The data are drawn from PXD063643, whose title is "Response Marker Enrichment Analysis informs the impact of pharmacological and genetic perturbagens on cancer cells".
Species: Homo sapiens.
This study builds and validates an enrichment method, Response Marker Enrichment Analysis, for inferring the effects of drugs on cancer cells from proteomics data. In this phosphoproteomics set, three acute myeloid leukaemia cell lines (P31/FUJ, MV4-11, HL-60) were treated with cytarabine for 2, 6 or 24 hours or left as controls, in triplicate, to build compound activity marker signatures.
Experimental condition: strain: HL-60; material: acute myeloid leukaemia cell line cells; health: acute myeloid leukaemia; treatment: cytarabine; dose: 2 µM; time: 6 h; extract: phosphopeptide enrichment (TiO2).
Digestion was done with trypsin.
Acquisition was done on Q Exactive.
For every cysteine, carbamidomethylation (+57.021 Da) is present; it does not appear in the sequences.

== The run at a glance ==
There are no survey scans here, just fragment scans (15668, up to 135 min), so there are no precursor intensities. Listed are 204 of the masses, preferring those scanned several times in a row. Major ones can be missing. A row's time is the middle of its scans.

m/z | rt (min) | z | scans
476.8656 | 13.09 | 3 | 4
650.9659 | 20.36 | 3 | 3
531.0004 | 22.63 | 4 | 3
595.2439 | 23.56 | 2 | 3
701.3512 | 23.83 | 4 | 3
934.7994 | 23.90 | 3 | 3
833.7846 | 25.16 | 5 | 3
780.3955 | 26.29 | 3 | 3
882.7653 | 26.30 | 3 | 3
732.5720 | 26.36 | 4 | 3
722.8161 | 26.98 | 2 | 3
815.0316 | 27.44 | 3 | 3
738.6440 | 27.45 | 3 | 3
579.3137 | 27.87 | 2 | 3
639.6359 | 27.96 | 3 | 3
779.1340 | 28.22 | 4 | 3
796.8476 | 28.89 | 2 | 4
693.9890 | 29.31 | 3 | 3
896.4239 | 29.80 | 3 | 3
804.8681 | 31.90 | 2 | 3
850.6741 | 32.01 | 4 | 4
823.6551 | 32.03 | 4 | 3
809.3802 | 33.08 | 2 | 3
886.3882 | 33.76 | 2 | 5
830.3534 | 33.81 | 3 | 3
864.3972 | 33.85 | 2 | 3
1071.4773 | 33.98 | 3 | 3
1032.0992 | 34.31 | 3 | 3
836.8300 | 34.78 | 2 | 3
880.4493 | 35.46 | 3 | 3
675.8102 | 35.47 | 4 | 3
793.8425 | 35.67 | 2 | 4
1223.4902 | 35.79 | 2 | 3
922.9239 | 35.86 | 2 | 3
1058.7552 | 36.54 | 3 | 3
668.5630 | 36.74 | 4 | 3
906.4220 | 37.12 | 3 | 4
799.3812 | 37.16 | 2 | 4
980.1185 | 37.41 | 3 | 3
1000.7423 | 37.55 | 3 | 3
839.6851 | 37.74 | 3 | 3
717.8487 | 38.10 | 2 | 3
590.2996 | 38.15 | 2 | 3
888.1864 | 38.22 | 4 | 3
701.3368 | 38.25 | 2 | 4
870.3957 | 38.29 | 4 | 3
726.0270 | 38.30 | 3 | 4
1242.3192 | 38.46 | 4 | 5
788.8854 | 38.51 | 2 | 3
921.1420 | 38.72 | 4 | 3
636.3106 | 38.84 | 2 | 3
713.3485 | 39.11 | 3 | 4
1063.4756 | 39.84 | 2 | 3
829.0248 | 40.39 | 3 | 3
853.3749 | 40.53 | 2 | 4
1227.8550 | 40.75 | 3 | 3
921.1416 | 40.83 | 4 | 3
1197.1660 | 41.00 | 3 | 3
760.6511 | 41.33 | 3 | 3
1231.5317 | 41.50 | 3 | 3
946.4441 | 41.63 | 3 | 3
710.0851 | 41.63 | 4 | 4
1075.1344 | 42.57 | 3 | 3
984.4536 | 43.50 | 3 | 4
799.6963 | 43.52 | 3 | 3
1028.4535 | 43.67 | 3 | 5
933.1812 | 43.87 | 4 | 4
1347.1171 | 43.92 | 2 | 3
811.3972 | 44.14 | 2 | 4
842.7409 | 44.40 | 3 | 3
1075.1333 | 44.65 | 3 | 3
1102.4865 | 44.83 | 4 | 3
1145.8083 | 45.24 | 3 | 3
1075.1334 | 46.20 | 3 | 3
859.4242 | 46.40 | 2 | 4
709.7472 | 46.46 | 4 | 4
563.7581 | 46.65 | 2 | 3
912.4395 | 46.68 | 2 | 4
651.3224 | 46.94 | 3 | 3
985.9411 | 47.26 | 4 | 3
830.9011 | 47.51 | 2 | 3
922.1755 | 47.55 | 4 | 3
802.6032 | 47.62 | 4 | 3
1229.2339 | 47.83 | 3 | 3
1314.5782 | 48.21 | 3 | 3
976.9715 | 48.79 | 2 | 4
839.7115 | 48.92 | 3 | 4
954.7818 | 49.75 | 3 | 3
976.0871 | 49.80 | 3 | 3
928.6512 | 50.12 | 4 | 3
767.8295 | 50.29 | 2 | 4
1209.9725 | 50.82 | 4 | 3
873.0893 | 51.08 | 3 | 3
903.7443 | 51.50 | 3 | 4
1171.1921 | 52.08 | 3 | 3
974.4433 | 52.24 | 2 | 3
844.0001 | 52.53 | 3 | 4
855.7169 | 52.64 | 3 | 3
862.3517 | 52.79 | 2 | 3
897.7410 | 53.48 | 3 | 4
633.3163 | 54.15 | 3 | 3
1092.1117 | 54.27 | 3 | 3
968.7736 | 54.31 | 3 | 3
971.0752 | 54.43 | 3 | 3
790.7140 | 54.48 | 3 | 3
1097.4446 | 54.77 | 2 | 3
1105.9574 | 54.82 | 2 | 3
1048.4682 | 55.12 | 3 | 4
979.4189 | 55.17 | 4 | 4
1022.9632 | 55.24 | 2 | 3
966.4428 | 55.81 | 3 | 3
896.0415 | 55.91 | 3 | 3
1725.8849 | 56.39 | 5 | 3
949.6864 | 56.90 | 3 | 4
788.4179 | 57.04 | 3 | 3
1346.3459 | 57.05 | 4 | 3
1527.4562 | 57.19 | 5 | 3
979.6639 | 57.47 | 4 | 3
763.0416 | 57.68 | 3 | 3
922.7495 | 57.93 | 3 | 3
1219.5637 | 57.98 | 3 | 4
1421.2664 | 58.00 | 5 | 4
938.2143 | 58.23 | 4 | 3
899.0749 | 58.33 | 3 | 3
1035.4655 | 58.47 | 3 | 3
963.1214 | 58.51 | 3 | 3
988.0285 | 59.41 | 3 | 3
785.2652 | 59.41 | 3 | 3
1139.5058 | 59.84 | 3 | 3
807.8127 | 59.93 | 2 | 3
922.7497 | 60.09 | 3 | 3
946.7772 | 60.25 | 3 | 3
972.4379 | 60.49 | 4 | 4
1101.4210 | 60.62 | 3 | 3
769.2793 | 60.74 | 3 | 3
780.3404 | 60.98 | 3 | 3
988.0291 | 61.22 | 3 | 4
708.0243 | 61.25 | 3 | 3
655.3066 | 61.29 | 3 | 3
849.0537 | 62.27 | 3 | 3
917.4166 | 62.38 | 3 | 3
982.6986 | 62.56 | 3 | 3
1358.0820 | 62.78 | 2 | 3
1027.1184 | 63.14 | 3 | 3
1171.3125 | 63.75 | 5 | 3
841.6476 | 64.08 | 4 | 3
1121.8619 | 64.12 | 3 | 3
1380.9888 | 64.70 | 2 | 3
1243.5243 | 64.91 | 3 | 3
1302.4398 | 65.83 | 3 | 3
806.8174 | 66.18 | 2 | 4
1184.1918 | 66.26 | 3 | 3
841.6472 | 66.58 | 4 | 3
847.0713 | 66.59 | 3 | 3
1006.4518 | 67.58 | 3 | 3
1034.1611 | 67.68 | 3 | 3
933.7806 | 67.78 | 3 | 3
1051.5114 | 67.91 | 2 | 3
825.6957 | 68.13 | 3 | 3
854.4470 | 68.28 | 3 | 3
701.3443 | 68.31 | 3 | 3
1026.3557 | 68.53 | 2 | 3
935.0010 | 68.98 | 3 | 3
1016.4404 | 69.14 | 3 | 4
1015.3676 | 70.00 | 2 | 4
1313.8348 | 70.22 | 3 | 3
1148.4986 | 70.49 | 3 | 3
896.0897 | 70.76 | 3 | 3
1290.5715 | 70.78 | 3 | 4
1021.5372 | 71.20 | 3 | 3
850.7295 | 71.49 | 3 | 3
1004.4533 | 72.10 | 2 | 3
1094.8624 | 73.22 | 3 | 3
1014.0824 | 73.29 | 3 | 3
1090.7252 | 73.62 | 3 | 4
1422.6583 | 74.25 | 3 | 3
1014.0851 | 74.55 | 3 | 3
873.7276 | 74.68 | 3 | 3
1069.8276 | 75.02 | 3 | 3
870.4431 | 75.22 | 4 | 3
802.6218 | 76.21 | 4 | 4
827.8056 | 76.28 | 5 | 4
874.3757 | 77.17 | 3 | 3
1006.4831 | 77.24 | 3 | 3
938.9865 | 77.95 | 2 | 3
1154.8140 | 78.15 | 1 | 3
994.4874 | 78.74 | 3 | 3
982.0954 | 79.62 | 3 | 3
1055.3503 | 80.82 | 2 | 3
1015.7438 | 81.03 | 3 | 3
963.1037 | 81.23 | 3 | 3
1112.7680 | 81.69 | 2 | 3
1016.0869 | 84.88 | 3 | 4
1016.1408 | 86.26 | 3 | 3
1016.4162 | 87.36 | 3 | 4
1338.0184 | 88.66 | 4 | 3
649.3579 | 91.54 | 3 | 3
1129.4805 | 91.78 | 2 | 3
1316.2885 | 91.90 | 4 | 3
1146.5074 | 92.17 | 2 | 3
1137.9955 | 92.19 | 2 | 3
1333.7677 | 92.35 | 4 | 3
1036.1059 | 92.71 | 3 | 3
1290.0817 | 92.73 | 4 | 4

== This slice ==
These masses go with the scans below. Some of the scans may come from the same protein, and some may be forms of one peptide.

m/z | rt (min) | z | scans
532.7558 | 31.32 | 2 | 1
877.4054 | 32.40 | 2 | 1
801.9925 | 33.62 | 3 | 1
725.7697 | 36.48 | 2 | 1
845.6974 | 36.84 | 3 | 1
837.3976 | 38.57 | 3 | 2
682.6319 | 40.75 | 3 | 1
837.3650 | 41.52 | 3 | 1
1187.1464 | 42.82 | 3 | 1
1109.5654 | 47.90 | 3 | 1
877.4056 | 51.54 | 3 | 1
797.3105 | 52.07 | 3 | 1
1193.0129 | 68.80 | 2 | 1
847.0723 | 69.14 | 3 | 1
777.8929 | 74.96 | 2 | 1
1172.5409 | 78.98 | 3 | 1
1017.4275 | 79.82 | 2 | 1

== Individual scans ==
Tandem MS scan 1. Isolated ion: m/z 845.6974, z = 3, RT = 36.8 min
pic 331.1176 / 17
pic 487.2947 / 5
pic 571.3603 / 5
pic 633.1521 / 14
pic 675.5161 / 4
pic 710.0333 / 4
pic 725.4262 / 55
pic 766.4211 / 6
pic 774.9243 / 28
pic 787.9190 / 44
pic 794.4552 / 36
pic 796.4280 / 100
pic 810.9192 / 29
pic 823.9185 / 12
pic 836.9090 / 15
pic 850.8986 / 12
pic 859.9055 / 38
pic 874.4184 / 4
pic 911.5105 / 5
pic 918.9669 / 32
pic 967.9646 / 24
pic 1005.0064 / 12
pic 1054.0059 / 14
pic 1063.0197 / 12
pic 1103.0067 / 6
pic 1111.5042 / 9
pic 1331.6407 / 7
Putative peptide: SQDATFS(ph)PGSEQAEKS(ph)PGPIVSR
Estimated probability: 85%
Other possibilities: SQDAT(ph)FSPGSEQAEKS(ph)PGPIVSR 5%
Protein: Zinc finger C3HC-type protein 1 (ZC3HC1, Q86WB0)
Ions assigned (best match):
- y(7), 725.43
- y(16)²⁺, 859.91
- y(8)-H3PO4, 794.46
- y(16)-H3PO4²⁺, 810.92
- y(18)-H3PO4²⁺, 967.96
- y(20)-H3PO4²⁺, 1054.01
- y(16)-H2O²⁺, 850.90
- y(21)-H3PO4²⁺, 1111.50
- y(12)-NH3, 1331.64
- y(20)²⁺, 1103.01
- y(5), 571.36
- y(8)-H2O, 874.42

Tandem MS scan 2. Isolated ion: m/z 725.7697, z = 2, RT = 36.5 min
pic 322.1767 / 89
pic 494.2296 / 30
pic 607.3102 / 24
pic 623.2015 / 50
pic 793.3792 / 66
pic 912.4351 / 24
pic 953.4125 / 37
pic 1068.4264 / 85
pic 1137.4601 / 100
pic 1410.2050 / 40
Putative peptide: SQS(ph)DCGELGDFR
Estimated probability: 85%
Other possibilities: S(ph)QSDCGELGDFR 10%
Protein: CapZ-interacting protein (RCSD1, Q6JBY9)
Ions assigned (best match):
- y(10)-H3PO4, 1137.46
- y(9), 1068.43
- y(7), 793.38
- y(8), 953.41
- y(4), 494.23
- y(5), 607.31

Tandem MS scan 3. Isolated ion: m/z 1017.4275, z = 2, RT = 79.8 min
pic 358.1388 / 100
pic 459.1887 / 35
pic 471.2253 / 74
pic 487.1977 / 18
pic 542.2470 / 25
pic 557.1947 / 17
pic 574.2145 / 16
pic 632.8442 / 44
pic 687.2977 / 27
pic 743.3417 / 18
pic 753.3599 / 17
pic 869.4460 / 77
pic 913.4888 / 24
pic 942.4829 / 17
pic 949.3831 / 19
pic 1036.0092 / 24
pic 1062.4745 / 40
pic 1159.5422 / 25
Putative peptide: NENLAANFLLS(ph)QNFDDE
Estimated probability: 90%
Protein: UV excision repair protein RAD23 homolog A (RAD23A, P54725)
Ions assigned:
- b(3), 358.14
- b(4), 471.23
- y(9)-H3PO4, 1062.47
- b(5), 542.25
- y(8)-H3PO4, 949.38

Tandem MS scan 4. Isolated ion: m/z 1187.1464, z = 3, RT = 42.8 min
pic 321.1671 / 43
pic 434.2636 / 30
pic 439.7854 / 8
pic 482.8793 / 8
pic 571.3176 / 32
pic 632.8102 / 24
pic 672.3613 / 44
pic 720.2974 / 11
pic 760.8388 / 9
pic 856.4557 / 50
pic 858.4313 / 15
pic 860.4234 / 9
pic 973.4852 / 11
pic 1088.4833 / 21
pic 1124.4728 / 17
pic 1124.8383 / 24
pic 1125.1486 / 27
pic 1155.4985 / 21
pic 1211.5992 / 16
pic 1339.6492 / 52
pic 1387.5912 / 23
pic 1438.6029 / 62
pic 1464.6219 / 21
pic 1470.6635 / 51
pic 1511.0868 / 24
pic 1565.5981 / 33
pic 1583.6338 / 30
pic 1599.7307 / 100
Putative peptide: IALESEGRPEEQMESDNCS(ph)GGDDDWTHLSSK
Estimated probability: 60%
Other possibilities: IALESEGRPEEQMES(ph)DNCSGGDDDWTHLSSK 30%
Protein: Sequestosome-1 (SQSTM1, Q13501)
Ions assigned (best match):
- b(14), 1599.73
- b(12), 1339.65
- b(13), 1470.66
- b(8), 856.46
- y(6), 672.36
- y(5), 571.32
- y(4), 434.26
- y(9), 1088.48
- b(11), 1211.60
- y(7), 858.43
- y(8), 973.49

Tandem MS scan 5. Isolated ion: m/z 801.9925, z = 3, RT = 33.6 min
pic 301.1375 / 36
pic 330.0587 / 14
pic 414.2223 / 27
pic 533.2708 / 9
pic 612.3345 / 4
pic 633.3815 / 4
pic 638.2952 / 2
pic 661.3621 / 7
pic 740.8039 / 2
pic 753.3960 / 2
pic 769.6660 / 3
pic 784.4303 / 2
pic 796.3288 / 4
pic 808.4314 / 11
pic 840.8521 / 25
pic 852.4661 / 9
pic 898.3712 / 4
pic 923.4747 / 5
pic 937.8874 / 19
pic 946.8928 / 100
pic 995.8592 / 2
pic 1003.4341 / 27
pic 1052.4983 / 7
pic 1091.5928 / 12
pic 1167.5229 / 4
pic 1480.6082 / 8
Putative peptide: YHLPDAES(ph)DEDEDFKEQTR
Estimated probability: 95%
Protein: Septin-2 (SEPTIN2, Q15019)
Ions assigned:
- y(16)-H3PO4²⁺, 946.89
- y(17)-H3PO4²⁺, 1003.43
- y(14)-H3PO4²⁺, 840.85
- y(6), 808.43
- y(4), 533.27
- y(12)-H3PO4, 1480.61
- y(8), 1052.50
- y(5), 661.36
- precursor-NH3³⁺, 796.33
- y(9), 1167.52
- y(15)-H3PO4²⁺, 898.37
- y(12)-H3PO4²⁺, 740.80

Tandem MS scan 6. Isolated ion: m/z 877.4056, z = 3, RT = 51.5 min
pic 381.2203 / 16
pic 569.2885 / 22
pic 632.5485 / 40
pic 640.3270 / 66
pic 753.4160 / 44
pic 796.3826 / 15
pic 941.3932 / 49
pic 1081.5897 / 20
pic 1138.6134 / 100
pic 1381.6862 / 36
Putative peptide: S(ph)QENKGEDAPLDQGSGAILASTFSK
Estimated probability: 90%
Protein: tRNA (guanine-N(7)-)-methyltransferase non-catalytic subunit WDR4 (WDR4, P57081)
Ions assigned:
- y(12), 1138.61
- y(6), 640.33
- b(9)-H3PO4, 941.39
- y(7), 753.42
- y(14), 1381.69
- y(5), 569.29
- y(11), 1081.59
- y(3), 381.22

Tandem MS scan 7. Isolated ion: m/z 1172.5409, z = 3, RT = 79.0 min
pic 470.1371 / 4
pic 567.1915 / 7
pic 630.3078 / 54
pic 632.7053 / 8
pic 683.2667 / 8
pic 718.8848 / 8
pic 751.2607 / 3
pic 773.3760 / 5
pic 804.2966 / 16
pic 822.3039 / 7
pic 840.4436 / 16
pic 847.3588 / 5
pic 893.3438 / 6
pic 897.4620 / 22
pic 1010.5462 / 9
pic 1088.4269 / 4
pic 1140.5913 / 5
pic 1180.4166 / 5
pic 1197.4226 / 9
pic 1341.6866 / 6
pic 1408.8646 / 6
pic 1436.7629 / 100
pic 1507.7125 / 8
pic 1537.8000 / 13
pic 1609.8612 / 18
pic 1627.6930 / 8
Putative peptide: CGEASPPSAACGS(ph)PASQLVATPSLELGPIPAGEEK
Estimated probability: 30%
Other possibilities: CGEAS(ph)PPSAACGSPASQLVATPSLELGPIPAGEEK 20%; CGEASPPSAACGSPAS(ph)QLVATPSLELGPIPAGEEK 5%; CGEASPPS(ph)AACGSPASQLVATPSLELGPIPAGEEK 5%
Protein: Microtubule-associated protein 1S (MAP1S, Q66K74), if the peptide is right
Ions assigned (best match):
- y(14), 1436.76
- y(6), 630.31
- y(9), 897.46
- y(8), 840.44
- y(15), 1537.80
- y(10), 1010.55
- y(14)²⁺, 718.88
- b(11), 1088.43

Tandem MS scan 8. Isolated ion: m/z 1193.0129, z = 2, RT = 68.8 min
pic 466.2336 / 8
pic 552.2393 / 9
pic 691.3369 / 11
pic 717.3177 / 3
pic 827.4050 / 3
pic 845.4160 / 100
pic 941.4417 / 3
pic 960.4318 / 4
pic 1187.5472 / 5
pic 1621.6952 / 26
Putative peptide: S(ph)WPLSISDSDSGLDPGPGAGDFK
Estimated probability: 40%
Other possibilities: SWPLS(ph)ISDSDSGLDPGPGAGDFK 20%
Protein: Rho GTPase-activating protein 45 (ARHGAP45, Q92619), if the peptide is right
Ions assigned (best match):
- y(9), 845.42
- y(17), 1621.70
- y(7), 691.34
- y(4), 466.23
- y(10), 960.43
- y(9)-H2O, 827.41

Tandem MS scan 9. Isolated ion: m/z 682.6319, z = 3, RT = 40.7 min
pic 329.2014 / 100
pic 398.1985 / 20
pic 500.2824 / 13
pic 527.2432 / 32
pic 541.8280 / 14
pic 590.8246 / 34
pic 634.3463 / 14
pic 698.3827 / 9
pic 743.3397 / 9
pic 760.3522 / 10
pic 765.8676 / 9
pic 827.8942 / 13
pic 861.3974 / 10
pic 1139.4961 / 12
Putative peptide: S(ph)QSLPNSLDYTQTSDPGR
Estimated probability: 25%
Other possibilities: SQS(ph)LPNSLDYTQTSDPGR 20%; SQSLPNS(ph)LDYTQTSDPGR 10%
Protein: Regulator of microtubule dynamics protein 3 (RMDN3, Q96TC7), if the peptide is right
Ions assigned (best match):
- internal PNSLD, 527.24
- b(4)-H3PO4, 398.20
- y(10), 1139.50
- y(7), 760.35
- y(8), 861.40
- y(7)-NH3, 743.34

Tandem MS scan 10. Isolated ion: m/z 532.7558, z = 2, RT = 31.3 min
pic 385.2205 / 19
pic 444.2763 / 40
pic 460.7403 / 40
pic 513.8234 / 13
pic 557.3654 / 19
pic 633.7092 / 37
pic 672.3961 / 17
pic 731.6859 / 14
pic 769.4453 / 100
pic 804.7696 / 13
Putative peptide: S(ph)QPDLPISK
Estimated probability: 99%
Protein: Lymphocyte-specific protein 1 (LSP1, P33241)
Ions assigned:
- y(7), 769.45
- y(4), 444.28
- y(5), 557.37
- y(7)²⁺, 385.22
- y(6), 672.40

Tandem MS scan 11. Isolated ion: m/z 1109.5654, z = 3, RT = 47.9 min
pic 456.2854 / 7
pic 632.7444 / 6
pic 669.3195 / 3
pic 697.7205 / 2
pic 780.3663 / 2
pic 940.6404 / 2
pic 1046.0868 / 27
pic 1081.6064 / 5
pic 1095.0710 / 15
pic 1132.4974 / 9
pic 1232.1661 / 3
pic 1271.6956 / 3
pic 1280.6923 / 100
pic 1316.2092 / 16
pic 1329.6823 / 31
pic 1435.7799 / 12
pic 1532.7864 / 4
Putative peptide: ESAAPAAAPTAEAPPPSVVTRPEPQALPS(ph)PAIR
Estimated probability: 55%
Protein: Probable ATP-dependent RNA helicase DDX17 (DDX17, Q92841), if the peptide is right
Ions assigned:
- y(25)-H3PO4²⁺, 1280.69
- y(25)²⁺, 1329.68
- y(20)-H3PO4²⁺, 1046.09
- y(26)-H3PO4²⁺, 1316.21
- y(20)²⁺, 1095.07
- y(29)-H3PO4²⁺, 1435.78
- y(4), 456.29
- y(21)-H3PO4²⁺, 1081.61
- b(8), 669.32
- y(24)-H3PO4²⁺, 1232.17

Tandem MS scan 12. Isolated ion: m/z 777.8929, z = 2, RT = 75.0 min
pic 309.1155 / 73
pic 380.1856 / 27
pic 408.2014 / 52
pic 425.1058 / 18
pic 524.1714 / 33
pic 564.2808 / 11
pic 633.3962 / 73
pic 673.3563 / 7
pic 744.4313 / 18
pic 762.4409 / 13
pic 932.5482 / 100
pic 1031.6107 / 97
Putative peptide: (ac)-SS(ph)QVVGIEPLYIK
Estimated probability: 70%
Other possibilities: (ac)-S(ph)SQVVGIEPLYIK 20%
Protein: Steroid hormone receptor ERR1 (ESRRA, P11474)
Ions assigned (best match):
- y(8), 932.55
- y(9), 1031.61
- y(5), 633.40
- b(4), 524.17
- y(6)-H2O, 744.43
- b(3), 425.11
- y(6), 762.44

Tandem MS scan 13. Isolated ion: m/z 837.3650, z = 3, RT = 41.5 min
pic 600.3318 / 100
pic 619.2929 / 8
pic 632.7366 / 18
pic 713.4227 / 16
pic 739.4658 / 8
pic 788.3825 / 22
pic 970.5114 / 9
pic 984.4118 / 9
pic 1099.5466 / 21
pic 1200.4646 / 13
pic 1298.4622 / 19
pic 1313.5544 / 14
Putative peptide: PSEAASEESNS(ph)EIEQEIPVEQK
Estimated probability: 25%
Other possibilities: PSEAAS(ph)EESNSEIEQEIPVEQK 20%; PS(ph)EAASEESNSEIEQEIPVEQK 20%; PSEAASEES(ph)NSEIEQEIPVEQK 20%
Protein: Nucleolar RNA helicase 2 (DDX21, Q9NR30)
Ions assigned (best match):
- y(5), 600.33
- y(9), 1099.55
- b(12), 1298.46
- y(6), 713.42
- b(13)-H3PO4, 1313.55
- b(12)-H3PO4, 1200.46
- y(8), 970.51
- y(16)²⁺, 984.41

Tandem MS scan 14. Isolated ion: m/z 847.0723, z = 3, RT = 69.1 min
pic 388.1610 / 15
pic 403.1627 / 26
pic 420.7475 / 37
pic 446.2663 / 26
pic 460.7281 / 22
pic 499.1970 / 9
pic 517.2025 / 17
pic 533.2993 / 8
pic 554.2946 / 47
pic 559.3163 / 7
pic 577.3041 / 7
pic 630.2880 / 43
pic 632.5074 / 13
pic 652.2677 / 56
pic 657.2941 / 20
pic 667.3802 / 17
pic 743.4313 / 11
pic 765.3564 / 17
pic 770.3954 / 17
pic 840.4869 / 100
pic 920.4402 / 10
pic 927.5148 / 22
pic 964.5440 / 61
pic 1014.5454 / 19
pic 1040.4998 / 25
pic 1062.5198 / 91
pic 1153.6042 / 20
Putative peptide: T(ph)PS(ph)PLVLEGTIEQSSPPLSPTTK
Estimated probability: 85%
Protein: Lymphocyte-specific protein 1 (LSP1, P33241)
Ions assigned:
- y(8), 840.49
- y(8)²⁺, 420.75
- y(4), 446.27
- y(9), 927.51
- b(6)-H3PO4, 657.29
- y(10), 1014.55
- b(7)-H3PO4, 770.40
- y(7), 743.43
- y(5), 533.30

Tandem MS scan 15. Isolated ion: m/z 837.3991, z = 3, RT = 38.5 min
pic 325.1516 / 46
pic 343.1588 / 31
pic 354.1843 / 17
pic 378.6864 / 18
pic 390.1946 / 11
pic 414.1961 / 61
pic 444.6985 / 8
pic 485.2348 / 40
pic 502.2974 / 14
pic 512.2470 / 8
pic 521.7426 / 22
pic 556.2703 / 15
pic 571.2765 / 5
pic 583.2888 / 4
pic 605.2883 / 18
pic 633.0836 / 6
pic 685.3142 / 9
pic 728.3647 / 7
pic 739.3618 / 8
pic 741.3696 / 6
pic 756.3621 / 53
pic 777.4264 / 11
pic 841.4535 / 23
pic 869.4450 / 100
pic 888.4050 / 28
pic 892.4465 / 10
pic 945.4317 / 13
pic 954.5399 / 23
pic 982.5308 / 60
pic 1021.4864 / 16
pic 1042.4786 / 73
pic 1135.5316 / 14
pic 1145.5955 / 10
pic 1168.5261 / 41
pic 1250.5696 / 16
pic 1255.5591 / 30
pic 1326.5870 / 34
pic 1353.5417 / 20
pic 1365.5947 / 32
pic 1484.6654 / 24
Putative peptide: unidentified

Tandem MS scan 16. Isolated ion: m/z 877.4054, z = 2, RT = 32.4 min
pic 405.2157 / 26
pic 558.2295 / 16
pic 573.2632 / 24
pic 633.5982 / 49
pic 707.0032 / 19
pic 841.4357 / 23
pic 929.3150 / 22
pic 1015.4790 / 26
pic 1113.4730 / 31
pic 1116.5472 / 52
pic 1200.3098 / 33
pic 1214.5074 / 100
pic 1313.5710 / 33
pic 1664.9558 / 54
Putative peptide: ELPTVTTNVQNS(ph)QDK
Estimated probability: 85%
Protein: RAD51-associated protein 1 (RAD51AP1, Q96B01)
Ions assigned:
- y(10), 1214.51
- y(10)-H3PO4, 1116.55
- y(11), 1313.57
- y(9), 1113.47
- y(9)-H3PO4, 1015.48
- y(5)-H3PO4, 573.26

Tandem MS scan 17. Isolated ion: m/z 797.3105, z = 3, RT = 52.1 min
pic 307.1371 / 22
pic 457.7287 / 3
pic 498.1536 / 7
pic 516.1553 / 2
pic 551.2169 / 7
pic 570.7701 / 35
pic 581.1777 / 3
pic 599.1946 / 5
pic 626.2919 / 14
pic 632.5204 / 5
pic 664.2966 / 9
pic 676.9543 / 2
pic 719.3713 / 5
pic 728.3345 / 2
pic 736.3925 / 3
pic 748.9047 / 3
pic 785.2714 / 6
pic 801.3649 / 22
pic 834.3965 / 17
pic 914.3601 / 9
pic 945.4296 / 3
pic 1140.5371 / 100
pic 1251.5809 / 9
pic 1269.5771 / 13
Putative peptide: GYTS(ph)DDDTWEPEIHLEDCK
Estimated probability: 45%
Other possibilities: GYT(ph)SDDDTWEPEIHLEDCK 25%; GY(ph)TSDDDTWEPEIHLEDCK 15%; GYTSDDDT(ph)WEPEIHLEDCK 5%
Protein: M-phase phosphoprotein 8 (MPHOSPH8, Q99549)
Ions assigned (best match):
- y(9), 1140.54
- y(9)²⁺, 570.77
- y(6), 801.36
- y(10)-H2O²⁺, 626.29
- y(10), 1269.58
- y(5), 664.30
- y(10)-H2O, 1251.58
- y(4), 551.22
- internal PEIHLE, 719.37
- y(7)²⁺, 457.73
- y(11)²⁺, 728.33

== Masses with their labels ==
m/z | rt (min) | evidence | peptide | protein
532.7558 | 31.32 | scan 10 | S(ph)QPDLPISK | LSP1
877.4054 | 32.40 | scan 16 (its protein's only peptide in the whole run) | ELPTVTTNVQNS(ph)QDK | RAD51AP1 (rests on one peptide)
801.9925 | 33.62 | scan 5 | YHLPDAES(ph)DEDEDFKEQTR | SEPTIN2
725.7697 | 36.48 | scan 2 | SQS(ph)DCGELGDFR (site uncertain) | RCSD1
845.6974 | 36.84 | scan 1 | SQDATFS(ph)PGSEQAEKS(ph)PGPIVSR (site uncertain) | ZC3HC1
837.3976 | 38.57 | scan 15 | unlabelled | -
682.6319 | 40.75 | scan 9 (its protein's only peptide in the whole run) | S(ph)QSLPNSLDYTQTSDPGR (only a guess) | RMDN3, if the peptide is right (rests on one peptide)
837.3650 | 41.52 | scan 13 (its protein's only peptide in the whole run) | PSEAASEESNS(ph)EIEQEIPVEQK (site uncertain) | DDX21 (rests on one peptide)
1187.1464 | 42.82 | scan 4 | IALESEGRPEEQMESDNCS(ph)GGDDDWTHLSSK (site uncertain) | SQSTM1
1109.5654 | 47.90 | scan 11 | ESAAPAAAPTAEAPPPSVVTRPEPQALPS(ph)PAIR (uncertain) | DDX17, if the peptide is right
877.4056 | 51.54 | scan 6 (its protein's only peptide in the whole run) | S(ph)QENKGEDAPLDQGSGAILASTFSK | WDR4 (rests on one peptide)
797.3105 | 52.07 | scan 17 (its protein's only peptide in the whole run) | GYTS(ph)DDDTWEPEIHLEDCK (site uncertain) | MPHOSPH8 (rests on one peptide)
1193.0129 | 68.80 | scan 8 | S(ph)WPLSISDSDSGLDPGPGAGDFK (only a guess) | ARHGAP45, if the peptide is right
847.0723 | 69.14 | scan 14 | T(ph)PS(ph)PLVLEGTIEQSSPPLSPTTK | LSP1
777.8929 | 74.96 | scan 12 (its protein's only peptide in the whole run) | (ac)-SS(ph)QVVGIEPLYIK (site uncertain) | ESRRA (rests on one peptide)
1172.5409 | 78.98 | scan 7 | CGEASPPSAACGS(ph)PASQLVATPSLELGPIPAGEEK (only a guess) | MAP1S, if the peptide is right
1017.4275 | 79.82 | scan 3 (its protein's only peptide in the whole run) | NENLAANFLLS(ph)QNFDDE | RAD23A (rests on one peptide)

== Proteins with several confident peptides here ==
- Scans 10 and 14: 2 peptides of Lymphocyte-specific protein 1 (LSP1, P33241). These scans cover residues 175-197 and 218-226 of its 339 residues.